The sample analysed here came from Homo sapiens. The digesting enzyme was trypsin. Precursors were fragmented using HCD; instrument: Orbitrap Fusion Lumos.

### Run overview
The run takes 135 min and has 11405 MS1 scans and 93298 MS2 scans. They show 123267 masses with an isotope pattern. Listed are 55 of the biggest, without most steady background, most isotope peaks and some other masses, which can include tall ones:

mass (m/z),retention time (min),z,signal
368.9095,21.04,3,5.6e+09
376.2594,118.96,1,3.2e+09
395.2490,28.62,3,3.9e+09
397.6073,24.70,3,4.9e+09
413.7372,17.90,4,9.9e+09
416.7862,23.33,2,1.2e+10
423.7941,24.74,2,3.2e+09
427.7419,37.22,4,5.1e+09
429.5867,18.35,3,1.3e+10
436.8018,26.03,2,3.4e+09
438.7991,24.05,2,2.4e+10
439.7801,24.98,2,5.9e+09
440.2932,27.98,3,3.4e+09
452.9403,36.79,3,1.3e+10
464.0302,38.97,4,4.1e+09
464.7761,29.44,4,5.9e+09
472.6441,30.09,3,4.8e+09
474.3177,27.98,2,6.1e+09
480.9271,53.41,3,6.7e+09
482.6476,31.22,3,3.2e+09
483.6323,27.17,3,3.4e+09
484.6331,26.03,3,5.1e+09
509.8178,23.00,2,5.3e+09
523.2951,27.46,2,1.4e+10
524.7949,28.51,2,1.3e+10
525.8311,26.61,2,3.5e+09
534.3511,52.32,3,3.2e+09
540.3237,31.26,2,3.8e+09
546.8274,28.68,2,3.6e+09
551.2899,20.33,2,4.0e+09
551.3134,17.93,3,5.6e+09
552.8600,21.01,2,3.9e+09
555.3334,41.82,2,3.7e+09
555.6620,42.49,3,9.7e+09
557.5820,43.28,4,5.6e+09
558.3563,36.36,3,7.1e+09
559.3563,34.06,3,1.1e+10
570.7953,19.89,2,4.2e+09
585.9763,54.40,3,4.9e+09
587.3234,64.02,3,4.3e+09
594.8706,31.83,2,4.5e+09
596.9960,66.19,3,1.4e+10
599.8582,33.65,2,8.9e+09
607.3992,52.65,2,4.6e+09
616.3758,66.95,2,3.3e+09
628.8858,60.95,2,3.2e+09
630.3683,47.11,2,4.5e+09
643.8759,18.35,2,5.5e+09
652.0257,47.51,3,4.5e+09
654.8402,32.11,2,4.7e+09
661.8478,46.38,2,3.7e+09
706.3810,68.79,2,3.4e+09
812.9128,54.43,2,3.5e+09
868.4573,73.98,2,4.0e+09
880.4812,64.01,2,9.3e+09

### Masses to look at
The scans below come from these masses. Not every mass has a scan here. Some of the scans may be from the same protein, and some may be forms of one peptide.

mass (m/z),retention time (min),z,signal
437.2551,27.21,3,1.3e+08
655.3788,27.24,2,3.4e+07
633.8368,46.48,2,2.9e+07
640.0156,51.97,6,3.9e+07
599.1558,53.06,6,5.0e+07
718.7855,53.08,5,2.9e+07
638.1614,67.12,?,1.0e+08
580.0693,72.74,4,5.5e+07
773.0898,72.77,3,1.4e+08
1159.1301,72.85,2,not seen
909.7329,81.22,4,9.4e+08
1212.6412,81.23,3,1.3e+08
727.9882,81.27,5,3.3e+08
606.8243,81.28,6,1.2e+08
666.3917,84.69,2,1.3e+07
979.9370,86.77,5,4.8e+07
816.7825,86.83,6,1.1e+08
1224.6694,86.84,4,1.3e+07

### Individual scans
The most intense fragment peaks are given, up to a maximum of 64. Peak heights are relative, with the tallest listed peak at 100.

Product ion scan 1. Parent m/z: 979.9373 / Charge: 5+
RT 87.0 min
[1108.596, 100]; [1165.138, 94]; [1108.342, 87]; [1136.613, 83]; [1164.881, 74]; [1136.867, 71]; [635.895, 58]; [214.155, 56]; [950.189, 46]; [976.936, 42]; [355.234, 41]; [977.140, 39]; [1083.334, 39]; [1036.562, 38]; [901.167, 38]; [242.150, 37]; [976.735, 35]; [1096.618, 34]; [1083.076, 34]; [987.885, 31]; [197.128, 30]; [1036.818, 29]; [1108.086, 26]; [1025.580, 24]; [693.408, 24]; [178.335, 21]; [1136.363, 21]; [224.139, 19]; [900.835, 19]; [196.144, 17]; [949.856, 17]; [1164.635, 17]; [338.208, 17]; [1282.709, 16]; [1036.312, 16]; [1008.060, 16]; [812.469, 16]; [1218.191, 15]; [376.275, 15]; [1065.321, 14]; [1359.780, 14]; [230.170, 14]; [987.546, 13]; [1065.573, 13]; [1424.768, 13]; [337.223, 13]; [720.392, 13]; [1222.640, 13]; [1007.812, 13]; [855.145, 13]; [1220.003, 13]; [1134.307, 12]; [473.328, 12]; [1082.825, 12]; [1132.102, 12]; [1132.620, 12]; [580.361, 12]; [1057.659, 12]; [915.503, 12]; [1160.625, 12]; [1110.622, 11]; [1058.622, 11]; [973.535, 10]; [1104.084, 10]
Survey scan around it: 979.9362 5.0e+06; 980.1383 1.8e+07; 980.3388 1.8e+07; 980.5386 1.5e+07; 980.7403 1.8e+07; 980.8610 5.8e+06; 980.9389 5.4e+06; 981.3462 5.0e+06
Peak identities: 376.275 -> y1 | 1057.659 -> y7 | 635.895 -> y9++ | 693.408 -> y10++ | 1110.622 -> y15++ | 855.145 -> y18+++ | 900.835 -> y19+++ | 949.856 -> y20+++ | 987.546 -> y21+++ | 242.150 -> b2 | 355.234 -> b3 | 1132.620 -> b28+++ | 224.139 -> b2-H2O | 337.223 -> b3-H2O | 338.208 -> b3-NH3 | 1108.596 -> b10-NH3 | 1222.640 -> b11-NH3 | 214.155 -> a2 | 230.170 -> intact tag | 901.167 -> y19+++ isotope | 950.189 -> y20+++ isotope | 987.885 -> y21+++ isotope
Interpretation: QLLLTADDRVNPC(cam)IGGVILFHETLYQK(tmt)ADDGRPFPQVIK(tmt)
Probability: 0.90
From: Fructose-bisphosphate aldolase A (ALDOA, P04075)

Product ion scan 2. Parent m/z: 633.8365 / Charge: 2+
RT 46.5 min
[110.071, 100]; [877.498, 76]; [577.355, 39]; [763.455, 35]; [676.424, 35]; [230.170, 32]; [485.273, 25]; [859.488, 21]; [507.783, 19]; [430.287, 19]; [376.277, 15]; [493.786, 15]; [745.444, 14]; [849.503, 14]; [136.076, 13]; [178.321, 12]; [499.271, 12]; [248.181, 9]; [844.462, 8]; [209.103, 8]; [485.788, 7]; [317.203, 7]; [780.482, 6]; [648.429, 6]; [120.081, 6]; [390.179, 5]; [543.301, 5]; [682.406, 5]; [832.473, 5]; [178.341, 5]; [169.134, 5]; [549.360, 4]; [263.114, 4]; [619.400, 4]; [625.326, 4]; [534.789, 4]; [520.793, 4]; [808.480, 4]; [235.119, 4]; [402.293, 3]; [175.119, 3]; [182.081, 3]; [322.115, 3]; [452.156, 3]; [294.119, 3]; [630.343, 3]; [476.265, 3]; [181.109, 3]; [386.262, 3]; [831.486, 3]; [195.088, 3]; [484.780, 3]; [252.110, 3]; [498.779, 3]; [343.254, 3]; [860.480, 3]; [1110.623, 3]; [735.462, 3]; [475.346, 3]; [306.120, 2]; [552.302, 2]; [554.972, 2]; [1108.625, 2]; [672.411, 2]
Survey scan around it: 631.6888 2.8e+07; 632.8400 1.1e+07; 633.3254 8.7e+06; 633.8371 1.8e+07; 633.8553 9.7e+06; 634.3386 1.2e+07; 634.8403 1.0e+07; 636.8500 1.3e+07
Peak identities: 182.081 -> y1 | 390.179 -> y3 | 317.203 -> b1 | 430.287 -> b2 | 577.355 -> b3 | 676.424 -> b4 | 763.455 -> b5 | 877.498 -> b6 | 507.783 -> b7++ | 543.301 -> b8++ | 745.444 -> b5-H2O | 859.488 -> b6-H2O | 860.480 -> b6-NH3 | 498.779 -> b7-H2O++ | 499.271 -> b7-NH3++ | 534.789 -> b8-NH3++ | 402.293 -> a2 | 549.360 -> a3 | 648.429 -> a4 | 735.462 -> a5 | 849.503 -> a6 | 625.326 -> precursor-NH3++ | 181.109 -> int(HA-CO) | 209.103 -> int(HA) | 252.110 -> int(NH) | 110.071 -> H immonium | 120.081 -> F immonium | 136.076 -> Y immonium | 230.170 -> intact tag
Interpretation: (tmt)-SLFVSNHAY
Probability: 0.99
From: Fructose-bisphosphate aldolase A (ALDOA, P04075)

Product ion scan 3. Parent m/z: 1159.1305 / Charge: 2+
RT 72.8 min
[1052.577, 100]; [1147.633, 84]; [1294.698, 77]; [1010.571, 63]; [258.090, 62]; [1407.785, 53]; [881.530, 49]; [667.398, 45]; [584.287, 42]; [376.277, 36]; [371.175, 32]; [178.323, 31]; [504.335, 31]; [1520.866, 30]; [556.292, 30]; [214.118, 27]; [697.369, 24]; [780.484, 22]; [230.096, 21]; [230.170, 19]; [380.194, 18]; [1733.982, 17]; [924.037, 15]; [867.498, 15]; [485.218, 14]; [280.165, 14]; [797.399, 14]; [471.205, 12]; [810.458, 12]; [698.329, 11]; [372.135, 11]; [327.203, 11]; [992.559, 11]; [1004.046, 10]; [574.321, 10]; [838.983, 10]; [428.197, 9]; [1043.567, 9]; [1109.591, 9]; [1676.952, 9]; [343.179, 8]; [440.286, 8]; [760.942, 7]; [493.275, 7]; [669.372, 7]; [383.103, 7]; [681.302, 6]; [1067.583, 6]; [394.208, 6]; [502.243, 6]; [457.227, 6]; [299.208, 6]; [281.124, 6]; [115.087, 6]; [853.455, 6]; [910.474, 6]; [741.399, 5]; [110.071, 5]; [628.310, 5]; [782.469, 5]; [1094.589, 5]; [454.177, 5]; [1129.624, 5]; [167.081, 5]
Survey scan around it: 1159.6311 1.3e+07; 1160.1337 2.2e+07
Peak identities: 376.277 -> y1 | 504.335 -> y2 | 667.398 -> y3 | 780.484 -> y4 | 881.530 -> y5 | 1010.571 -> y6 | 1147.633 -> y7 | 1294.698 -> y8 | 1407.785 -> y9 | 1520.866 -> y10 | 760.942 -> y10++ | 1676.952 -> y12 | 838.983 -> y12++ | 1733.982 -> y13 | 867.498 -> y13++ | 924.037 -> y14++ | 1004.046 -> y15++ | 1052.577 -> y16++ | 1109.591 -> y17++ | 214.118 -> b2 | 471.205 -> b4 | 584.287 -> b5 | 698.329 -> b7 | 797.399 -> b8 | 910.474 -> b9 | 992.559 -> y6-H2O | 1129.624 -> y7-H2O | 1043.567 -> y16-H2O++ | 454.177 -> b4-NH3 | 681.302 -> b7-NH3 | 556.292 -> a5 | 230.096 -> int(PC(cam)-CO) | 258.090 -> int(PC(cam)) | 327.203 -> int(IGGV) | 371.175 -> int(PC(cam)I) | 372.135 -> int(NPC(cam)) | 428.197 -> int(PC(cam)IG) | 485.218 -> int(NPC(cam)I) | 110.071 -> H immonium | 230.170 -> intact tag
Interpretation: VNPC(cam)IGGVILFHETLYQK(tmt)
Probability: 0.99
From: Fructose-bisphosphate aldolase A (ALDOA, P04075)

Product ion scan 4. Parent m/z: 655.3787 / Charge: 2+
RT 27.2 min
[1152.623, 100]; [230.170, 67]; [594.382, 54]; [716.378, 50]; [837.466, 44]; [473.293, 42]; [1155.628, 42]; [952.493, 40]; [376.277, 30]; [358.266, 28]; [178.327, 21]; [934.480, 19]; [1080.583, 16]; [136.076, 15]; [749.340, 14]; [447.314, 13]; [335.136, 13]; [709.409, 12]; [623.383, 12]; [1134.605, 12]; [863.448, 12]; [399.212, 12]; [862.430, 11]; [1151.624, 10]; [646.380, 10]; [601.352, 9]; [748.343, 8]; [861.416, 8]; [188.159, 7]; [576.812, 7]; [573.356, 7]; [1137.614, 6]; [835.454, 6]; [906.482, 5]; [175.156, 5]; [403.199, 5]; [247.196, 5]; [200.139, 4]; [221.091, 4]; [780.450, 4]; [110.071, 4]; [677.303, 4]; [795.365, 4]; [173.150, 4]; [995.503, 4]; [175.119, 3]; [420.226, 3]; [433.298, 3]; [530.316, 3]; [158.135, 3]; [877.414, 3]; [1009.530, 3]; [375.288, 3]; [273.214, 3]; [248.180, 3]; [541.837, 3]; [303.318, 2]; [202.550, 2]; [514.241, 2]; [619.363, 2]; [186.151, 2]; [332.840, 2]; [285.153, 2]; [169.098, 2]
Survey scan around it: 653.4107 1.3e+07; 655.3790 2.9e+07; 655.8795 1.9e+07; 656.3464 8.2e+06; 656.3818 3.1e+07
Peak identities: 376.277 -> y1 | 447.314 -> y2 | 594.382 -> y3 | 709.409 -> y4 | 780.450 -> y5 | 837.466 -> y6 | 952.493 -> y7 | 473.293 -> b2 | 530.316 -> b3 | 601.352 -> b4 | 716.378 -> b5 | 863.448 -> b6 | 934.480 -> b7 | 358.266 -> y1-H2O | 573.356 -> a4 | 835.454 -> a6 | 646.380 -> precursor-H2O++ | 230.170 -> intact tag
Interpretation: K(tmt)DGADFAK(tmt)
Probability: 0.90
Other possibilities: (tmt)-KDGADFAK(tmt) - 0.05
From: Fructose-bisphosphate aldolase A (ALDOA, P04075) (or a close relative)

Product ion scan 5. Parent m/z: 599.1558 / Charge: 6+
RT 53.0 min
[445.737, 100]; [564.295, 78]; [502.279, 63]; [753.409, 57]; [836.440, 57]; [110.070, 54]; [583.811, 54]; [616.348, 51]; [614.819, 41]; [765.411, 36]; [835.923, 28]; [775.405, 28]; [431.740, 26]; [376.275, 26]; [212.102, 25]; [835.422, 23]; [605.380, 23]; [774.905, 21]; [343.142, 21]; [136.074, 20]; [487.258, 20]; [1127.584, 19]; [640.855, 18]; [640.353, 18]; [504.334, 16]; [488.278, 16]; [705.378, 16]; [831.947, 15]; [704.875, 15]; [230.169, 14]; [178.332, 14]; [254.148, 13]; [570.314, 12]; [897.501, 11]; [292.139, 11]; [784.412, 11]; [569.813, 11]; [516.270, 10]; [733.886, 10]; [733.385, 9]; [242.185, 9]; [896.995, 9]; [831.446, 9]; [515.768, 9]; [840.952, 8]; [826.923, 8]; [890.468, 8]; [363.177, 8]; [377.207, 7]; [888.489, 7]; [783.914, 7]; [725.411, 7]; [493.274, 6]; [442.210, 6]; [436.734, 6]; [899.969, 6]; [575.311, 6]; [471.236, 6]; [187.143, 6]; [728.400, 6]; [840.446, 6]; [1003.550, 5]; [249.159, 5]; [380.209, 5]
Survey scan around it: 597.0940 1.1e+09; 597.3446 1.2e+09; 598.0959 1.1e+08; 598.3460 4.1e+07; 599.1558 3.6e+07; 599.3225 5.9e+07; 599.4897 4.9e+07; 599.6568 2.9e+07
Peak identities: 376.275 -> y1 | 504.334 -> y2 | 605.380 -> y3 | 765.411 -> y4 | 487.258 -> y6++ | 515.768 -> y7++ | 1127.584 -> y8 | 564.295 -> y8++ | 614.819 -> y9++ | 835.422 -> y13++ | 254.148 -> b3-H2O | 292.139 -> int(PGH) | 343.142 -> int(PNM) | 363.177 -> int(PGHA) | 442.210 -> int(PNMV) | 110.070 -> H immonium | 136.074 -> Y immonium | 230.169 -> intact tag | 516.270 -> y7++ isotope | 835.923 -> y13++ isotope
Interpretation: ALSDHHIYLEGTLLK(tmt)PNMVTPGHAC(cam)TQK(tmt)
Probability: 0.90
From: Fructose-bisphosphate aldolase A (ALDOA, P04075)

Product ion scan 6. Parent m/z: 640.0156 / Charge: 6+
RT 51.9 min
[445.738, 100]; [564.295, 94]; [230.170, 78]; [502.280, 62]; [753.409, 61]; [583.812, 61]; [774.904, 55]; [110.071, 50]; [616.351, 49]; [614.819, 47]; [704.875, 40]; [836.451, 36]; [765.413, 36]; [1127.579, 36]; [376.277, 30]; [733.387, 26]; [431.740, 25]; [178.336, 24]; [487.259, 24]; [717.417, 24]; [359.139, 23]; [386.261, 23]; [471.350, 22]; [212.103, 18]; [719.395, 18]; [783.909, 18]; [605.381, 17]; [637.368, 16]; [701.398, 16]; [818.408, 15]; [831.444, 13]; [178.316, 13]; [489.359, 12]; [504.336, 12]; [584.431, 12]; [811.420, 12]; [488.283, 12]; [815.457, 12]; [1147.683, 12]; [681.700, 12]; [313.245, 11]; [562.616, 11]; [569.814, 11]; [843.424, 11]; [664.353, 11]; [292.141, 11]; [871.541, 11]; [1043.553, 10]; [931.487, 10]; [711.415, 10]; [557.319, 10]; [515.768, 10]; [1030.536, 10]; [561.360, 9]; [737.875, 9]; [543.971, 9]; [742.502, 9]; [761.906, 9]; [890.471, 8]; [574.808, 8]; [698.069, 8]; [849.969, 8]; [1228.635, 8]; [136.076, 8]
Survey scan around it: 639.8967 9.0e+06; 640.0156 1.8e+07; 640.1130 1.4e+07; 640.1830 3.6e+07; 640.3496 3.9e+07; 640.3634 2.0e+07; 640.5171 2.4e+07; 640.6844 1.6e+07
Compared with scan 5, the neutral mass is about 245.16 Da heavier. Shared peaks include that scan's y2, y3, y4, y6++, y7++, y8, y8++ and y9++.
Peak identities: 376.277 -> y1 | 504.336 -> y2 | 605.381 -> y3 | 765.413 -> y4 | 836.451 -> y5 | 487.259 -> y6++ | 1030.536 -> y7 | 515.768 -> y7++ | 1127.579 -> y8 | 564.295 -> y8++ | 1228.635 -> y9 | 614.819 -> y9++ | 664.353 -> y10++ | 737.875 -> y11++ | 843.424 -> y13++ | 562.616 -> y13+++ | 681.700 -> y14+++ | 719.395 -> y15+++ | 616.351 -> b4 | 753.409 -> b5 | 890.471 -> b6 | 445.738 -> b6++ | 502.280 -> b7++ | 583.812 -> b8++ | 704.875 -> b10++ | 733.387 -> b11++ | 783.909 -> b12++ | 717.417 -> b15+++ | 811.420 -> y13-CH4SO++ | 574.808 -> b8-H2O++ | 774.904 -> b12-H2O++ | 831.444 -> b13-H2O++ | 212.103 -> int(PN) | 292.141 -> int(PGH) | 359.139 -> int(PNM(ox)) | 471.350 -> int(LK(tmt)) | 584.431 -> int(LLK(tmt)) | 110.071 -> H immonium | 136.076 -> Y immonium | 230.170 -> intact tag
Interpretation: (tmt)-ALSDHHIYLEGTLLK(tmt)PNM(ox)VTPGHAC(cam)TQK(tmt)
Probability: 0.99
From: Fructose-bisphosphate aldolase A (ALDOA, P04075)

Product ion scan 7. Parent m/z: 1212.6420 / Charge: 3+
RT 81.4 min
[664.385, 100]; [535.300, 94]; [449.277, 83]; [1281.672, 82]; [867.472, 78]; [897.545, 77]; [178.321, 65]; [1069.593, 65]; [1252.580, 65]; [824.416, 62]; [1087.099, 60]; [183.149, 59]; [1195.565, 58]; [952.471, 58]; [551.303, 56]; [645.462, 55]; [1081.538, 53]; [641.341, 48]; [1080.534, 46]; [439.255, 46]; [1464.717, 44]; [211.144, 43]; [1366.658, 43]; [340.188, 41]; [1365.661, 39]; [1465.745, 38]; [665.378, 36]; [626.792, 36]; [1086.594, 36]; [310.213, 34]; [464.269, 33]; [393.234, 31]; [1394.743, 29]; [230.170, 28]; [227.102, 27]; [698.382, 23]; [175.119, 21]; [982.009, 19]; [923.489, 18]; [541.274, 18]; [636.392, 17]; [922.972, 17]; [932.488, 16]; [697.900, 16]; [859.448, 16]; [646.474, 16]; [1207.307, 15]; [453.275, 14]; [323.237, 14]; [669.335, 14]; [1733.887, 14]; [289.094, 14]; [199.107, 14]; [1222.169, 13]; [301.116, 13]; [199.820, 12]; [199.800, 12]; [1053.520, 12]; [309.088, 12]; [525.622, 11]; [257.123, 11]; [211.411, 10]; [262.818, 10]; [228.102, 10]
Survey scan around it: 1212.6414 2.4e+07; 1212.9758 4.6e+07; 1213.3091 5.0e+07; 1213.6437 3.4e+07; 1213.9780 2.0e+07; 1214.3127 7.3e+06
Peak identities: 175.119 -> y1 | 645.462 -> y3 | 323.237 -> y3++ | 897.545 -> y5 | 449.277 -> y5++ | 1069.593 -> y7 | 535.300 -> y7++ | 1281.672 -> y9 | 641.341 -> y9++ | 1394.743 -> y10 | 867.472 -> y13++ | 1086.594 -> y17++ | 393.234 -> b1 | 464.269 -> b2 | 551.303 -> b3 | 664.385 -> b4 | 824.416 -> b5 | 952.471 -> b6 | 1080.534 -> b7 | 1195.565 -> b8 | 1252.580 -> b9 | 1365.661 -> b10 | 923.489 -> y14-NH3++ | 636.392 -> a4 | 183.149 -> int(PI-CO) | 199.107 -> int(EP-CO) | 211.144 -> int(PI) | 227.102 -> int(EP) | 257.123 -> int(QQ) | 289.094 -> int(C(cam)Q) | 301.116 -> int(QN(deam)G) | 310.213 -> int(IVP) | 340.188 -> int(PEI) | 439.255 -> int(PIVE) | 230.170 -> intact tag | 228.102 -> int(EP) isotope | 1081.538 -> b7 isotope | 1087.099 -> y17++ isotope | 1366.658 -> b10 isotope
Interpretation: (tmt)-YASIC(cam)QQN(deam)GIVPIVEPEILPDGDHDLK(tmt)R
Probability: 0.99
From: Fructose-bisphosphate aldolase A (ALDOA, P04075) (or a close relative)

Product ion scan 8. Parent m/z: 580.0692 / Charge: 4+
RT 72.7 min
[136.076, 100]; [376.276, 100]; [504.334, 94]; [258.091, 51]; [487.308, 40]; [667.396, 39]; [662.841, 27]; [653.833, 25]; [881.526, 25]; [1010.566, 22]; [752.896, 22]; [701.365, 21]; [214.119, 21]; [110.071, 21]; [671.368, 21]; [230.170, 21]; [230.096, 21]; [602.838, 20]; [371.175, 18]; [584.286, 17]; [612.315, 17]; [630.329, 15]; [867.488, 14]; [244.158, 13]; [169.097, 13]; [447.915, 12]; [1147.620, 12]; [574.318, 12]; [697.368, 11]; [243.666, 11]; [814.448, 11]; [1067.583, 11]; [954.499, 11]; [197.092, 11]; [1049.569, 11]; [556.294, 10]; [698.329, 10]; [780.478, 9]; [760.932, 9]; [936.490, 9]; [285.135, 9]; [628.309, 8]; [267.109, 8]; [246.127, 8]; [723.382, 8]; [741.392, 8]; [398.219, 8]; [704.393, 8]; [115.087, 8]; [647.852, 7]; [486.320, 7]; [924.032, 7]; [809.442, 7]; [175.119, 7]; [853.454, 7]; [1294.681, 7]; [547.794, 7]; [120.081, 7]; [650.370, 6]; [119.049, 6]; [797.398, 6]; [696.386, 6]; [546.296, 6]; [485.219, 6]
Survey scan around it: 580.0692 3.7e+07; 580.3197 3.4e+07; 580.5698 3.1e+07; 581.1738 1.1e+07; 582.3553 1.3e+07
The same neutral mass as scan 3, at another charge and at about the same time. The peaks in common include scan 3's y4, y5, y6, y7, y8, y10++, y13++ and y14++.
Peak identities: 376.276 -> y1 | 504.334 -> y2 | 667.396 -> y3 | 780.478 -> y4 | 881.526 -> y5 | 1010.566 -> y6 | 1147.620 -> y7 | 574.318 -> y7++ | 1294.681 -> y8 | 647.852 -> y8++ | 704.393 -> y9++ | 760.932 -> y10++ | 867.488 -> y13++ | 924.032 -> y14++ | 214.119 -> b2 | 584.286 -> b5 | 698.329 -> b7 | 797.398 -> b8 | 486.320 -> y2-H2O | 487.308 -> y2-NH3 | 244.158 -> y2-NH3++ | 650.370 -> y3-NH3 | 197.092 -> b2-NH3 | 230.096 -> int(PC(cam)-CO) | 258.091 -> int(PC(cam)) | 267.109 -> int(HE) | 285.135 -> int(FH) | 371.175 -> int(PC(cam)I) | 398.219 -> int(LFH) | 485.219 -> int(NPC(cam)I) | 110.071 -> H immonium | 120.081 -> F immonium | 136.076 -> Y immonium | 230.170 -> intact tag
Interpretation: VNPC(cam)IGGVILFHETLYQK(tmt)
Probability: 0.99
From: Fructose-bisphosphate aldolase A (ALDOA, P04075)

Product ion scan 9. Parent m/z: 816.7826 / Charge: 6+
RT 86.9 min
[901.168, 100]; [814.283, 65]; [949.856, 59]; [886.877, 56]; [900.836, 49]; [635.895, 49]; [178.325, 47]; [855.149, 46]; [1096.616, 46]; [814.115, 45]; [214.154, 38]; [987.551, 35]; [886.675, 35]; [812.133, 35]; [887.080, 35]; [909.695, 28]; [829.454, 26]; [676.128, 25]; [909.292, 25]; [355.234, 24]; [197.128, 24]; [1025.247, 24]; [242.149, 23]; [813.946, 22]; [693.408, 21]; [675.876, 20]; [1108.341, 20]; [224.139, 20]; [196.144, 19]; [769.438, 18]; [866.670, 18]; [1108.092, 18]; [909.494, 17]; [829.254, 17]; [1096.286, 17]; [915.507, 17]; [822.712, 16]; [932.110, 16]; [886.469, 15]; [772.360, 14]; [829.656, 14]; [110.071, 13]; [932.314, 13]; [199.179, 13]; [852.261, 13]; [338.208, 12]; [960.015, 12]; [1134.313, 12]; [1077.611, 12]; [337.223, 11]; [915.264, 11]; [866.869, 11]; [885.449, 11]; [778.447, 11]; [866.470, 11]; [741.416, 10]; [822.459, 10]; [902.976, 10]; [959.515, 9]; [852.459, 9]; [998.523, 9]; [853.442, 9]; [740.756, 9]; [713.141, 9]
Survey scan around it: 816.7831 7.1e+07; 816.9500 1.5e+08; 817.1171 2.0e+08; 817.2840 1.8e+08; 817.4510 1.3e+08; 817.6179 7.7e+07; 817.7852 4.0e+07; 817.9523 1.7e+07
The same neutral mass as scan 1, in a different charge state and at about the same time. The peaks in common include scan 1's b2, b3, y9++, y10++, y18+++, y19+++, y20+++ and y21+++.
Peak identities: 635.895 -> y9++ | 693.408 -> y10++ | 740.756 -> y15+++ | 778.447 -> y16+++ | 812.133 -> y17+++ | 855.149 -> y18+++ | 900.836 -> y19+++ | 949.856 -> y20+++ | 987.551 -> y21+++ | 1025.247 -> y22+++ | 1096.286 -> y25+++ | 242.149 -> b2 | 355.234 -> b3 | 224.139 -> b2-H2O | 337.223 -> b3-H2O | 338.208 -> b3-NH3 | 902.976 -> b17-H2O++ | 959.515 -> b18-H2O++ | 960.015 -> b18-NH3++ | 214.154 -> a2 | 813.946 -> precursor-NH3^6 | 110.071 -> H immonium | 814.115 -> precursor-NH3^6 isotope | 814.283 -> precursor-NH3^6 2nd isotope | 901.168 -> y19+++ isotope | 1096.616 -> y25+++ isotope
Interpretation: QLLLTADDRVNPC(cam)IGGVILFHETLYQK(tmt)ADDGRPFPQVIK(tmt)
Probability: 0.90
From: Fructose-bisphosphate aldolase A (ALDOA, P04075)

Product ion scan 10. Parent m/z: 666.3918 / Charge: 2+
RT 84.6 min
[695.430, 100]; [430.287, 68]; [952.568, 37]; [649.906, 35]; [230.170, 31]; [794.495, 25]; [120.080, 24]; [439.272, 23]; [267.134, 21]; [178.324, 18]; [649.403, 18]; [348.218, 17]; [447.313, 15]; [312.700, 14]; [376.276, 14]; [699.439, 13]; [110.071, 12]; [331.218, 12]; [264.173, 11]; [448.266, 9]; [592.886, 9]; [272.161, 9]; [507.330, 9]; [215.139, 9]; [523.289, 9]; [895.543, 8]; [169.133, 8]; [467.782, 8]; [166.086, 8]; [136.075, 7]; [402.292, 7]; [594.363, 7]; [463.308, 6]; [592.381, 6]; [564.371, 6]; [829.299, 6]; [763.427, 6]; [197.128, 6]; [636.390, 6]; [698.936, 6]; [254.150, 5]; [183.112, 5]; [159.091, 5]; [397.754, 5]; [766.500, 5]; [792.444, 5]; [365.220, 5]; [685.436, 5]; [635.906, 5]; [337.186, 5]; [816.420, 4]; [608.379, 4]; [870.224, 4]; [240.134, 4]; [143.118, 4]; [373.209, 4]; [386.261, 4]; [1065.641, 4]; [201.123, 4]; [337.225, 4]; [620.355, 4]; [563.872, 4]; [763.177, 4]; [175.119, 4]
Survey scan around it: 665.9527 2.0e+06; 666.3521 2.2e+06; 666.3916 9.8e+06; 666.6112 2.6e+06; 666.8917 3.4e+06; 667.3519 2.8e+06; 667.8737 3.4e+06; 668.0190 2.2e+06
Peak identities: 166.086 -> y1 | 267.134 -> y2 | 331.218 -> b1 | 430.287 -> b2 | 695.430 -> b5 | 794.495 -> b6 | 895.543 -> b7 | 952.568 -> b8 | 1065.641 -> b9 | 402.292 -> a2 | 766.500 -> a6 | 169.133 -> int(VP-CO) | 183.112 -> int(VT-H2O) | 197.128 -> int(VP) | 201.123 -> int(VT) | 215.139 -> int(IT) | 254.150 -> int(AVT-H2O) | 272.161 -> int(AVT) | 365.220 -> int(VPPA) | 373.209 -> int(TGIT) | 523.289 -> int(PPAVTG) | 120.080 -> F immonium | 230.170 -> intact tag
Interpretation: (tmt)-TVPPAVTGITF
Probability: 0.99
From: Fructose-bisphosphate aldolase A (ALDOA, P04075)

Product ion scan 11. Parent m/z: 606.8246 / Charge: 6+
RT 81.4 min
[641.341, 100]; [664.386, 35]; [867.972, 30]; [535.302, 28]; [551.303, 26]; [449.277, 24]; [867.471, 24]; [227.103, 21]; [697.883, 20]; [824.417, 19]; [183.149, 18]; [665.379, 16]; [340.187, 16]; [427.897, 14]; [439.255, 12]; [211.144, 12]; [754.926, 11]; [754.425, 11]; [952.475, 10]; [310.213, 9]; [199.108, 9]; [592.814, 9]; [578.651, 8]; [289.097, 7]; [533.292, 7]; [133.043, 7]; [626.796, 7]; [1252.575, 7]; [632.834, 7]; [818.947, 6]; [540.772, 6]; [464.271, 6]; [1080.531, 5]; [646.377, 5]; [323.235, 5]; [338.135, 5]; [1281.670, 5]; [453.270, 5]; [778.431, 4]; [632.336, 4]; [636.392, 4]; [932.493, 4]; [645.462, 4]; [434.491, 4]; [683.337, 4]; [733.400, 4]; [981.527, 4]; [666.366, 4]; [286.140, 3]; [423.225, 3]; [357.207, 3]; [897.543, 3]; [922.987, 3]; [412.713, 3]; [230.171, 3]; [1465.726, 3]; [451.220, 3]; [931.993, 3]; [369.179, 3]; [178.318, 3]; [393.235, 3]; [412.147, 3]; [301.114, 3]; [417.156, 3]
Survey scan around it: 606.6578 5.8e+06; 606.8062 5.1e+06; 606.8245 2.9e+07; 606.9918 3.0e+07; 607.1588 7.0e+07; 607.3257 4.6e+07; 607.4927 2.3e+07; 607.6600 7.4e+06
The same neutral mass as scan 7, at another charge and at about the same time. Shared peaks include that scan's y3, y3++, y5, y5++, y7++, y9, y9++ and y13++.
Peak identities: 645.462 -> y3 | 323.235 -> y3++ | 897.543 -> y5 | 449.277 -> y5++ | 535.302 -> y7++ | 357.207 -> y7+++ | 592.814 -> y8++ | 1281.670 -> y9 | 641.341 -> y9++ | 427.897 -> y9+++ | 697.883 -> y10++ | 754.425 -> y11++ | 818.947 -> y12++ | 867.471 -> y13++ | 578.651 -> y13+++ | 931.993 -> y14++ | 981.527 -> y15++ | 393.235 -> b1 | 464.271 -> b2 | 551.303 -> b3 | 664.386 -> b4 | 824.417 -> b5 | 952.475 -> b6 | 1080.531 -> b7 | 1252.575 -> b9 | 632.336 -> y9-H2O++ | 922.987 -> y14-H2O++ | 533.292 -> b3-H2O | 646.377 -> b4-H2O | 636.392 -> a4 | 183.149 -> int(PI-CO) | 199.108 -> int(EP-CO) | 211.144 -> int(PI) | 227.103 -> int(EP) | 286.140 -> int(N(deam)GI) | 289.097 -> int(C(cam)Q) | 301.114 -> int(QN(deam)G) | 310.213 -> int(IVP) | 340.187 -> int(PEI) | 417.156 -> int(C(cam)QQ) | 439.255 -> int(PIVE) | 453.270 -> int(PEIL) | 133.043 -> C(cam) immonium | 230.171 -> intact tag | 632.834 -> y9-H2O++ isotope | 754.926 -> y11++ isotope | 867.972 -> y13++ isotope | 932.493 -> y14++ isotope
Interpretation: (tmt)-YASIC(cam)QQN(deam)GIVPIVEPEILPDGDHDLK(tmt)R
Probability: 0.95
From: Fructose-bisphosphate aldolase A (ALDOA, P04075) (or a close relative)

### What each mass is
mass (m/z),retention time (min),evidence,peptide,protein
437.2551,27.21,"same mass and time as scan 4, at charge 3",K(tmt)DGADFAK(tmt) (site uncertain),ALDOA (or a close relative)
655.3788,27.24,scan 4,K(tmt)DGADFAK(tmt) (site uncertain),ALDOA (or a close relative)
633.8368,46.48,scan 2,(tmt)-SLFVSNHAY,ALDOA
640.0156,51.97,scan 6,(tmt)-ALSDHHIYLEGTLLK(tmt)PNM(ox)VTPGHAC(cam)TQK(tmt),ALDOA
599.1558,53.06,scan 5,ALSDHHIYLEGTLLK(tmt)PNMVTPGHAC(cam)TQK(tmt),ALDOA
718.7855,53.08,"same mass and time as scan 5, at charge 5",ALSDHHIYLEGTLLK(tmt)PNMVTPGHAC(cam)TQK(tmt),ALDOA
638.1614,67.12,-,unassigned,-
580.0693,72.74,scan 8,VNPC(cam)IGGVILFHETLYQK(tmt),ALDOA
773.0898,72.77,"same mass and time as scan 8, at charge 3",VNPC(cam)IGGVILFHETLYQK(tmt),ALDOA
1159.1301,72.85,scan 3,VNPC(cam)IGGVILFHETLYQK(tmt),ALDOA
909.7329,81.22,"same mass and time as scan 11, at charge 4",(tmt)-YASIC(cam)QQN(deam)GIVPIVEPEILPDGDHDLK(tmt)R,ALDOA (or a close relative)
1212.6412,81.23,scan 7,(tmt)-YASIC(cam)QQN(deam)GIVPIVEPEILPDGDHDLK(tmt)R,ALDOA (or a close relative)
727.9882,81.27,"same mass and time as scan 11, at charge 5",(tmt)-YASIC(cam)QQN(deam)GIVPIVEPEILPDGDHDLK(tmt)R,ALDOA (or a close relative)
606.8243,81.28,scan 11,(tmt)-YASIC(cam)QQN(deam)GIVPIVEPEILPDGDHDLK(tmt)R,ALDOA (or a close relative)
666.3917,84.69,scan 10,(tmt)-TVPPAVTGITF,ALDOA
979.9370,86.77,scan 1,QLLLTADDRVNPC(cam)IGGVILFHETLYQK(tmt)ADDGRPFPQVIK(tmt),ALDOA
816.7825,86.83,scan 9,QLLLTADDRVNPC(cam)IGGVILFHETLYQK(tmt)ADDGRPFPQVIK(tmt),ALDOA
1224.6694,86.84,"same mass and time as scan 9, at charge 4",QLLLTADDRVNPC(cam)IGGVILFHETLYQK(tmt)ADDGRPFPQVIK(tmt),ALDOA

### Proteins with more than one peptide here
- Scans 1, 2, 3, 4, 5, 6, 7, 8, 9, 10 and 11: 7 peptides of Fructose-bisphosphate aldolase A (ALDOA, P04075). These scans cover residues 61-99, 140-147, 174-201, 216-243, 260-270 and 356-364 of its 364 residues. 2 of the peptides could also come from a close relative.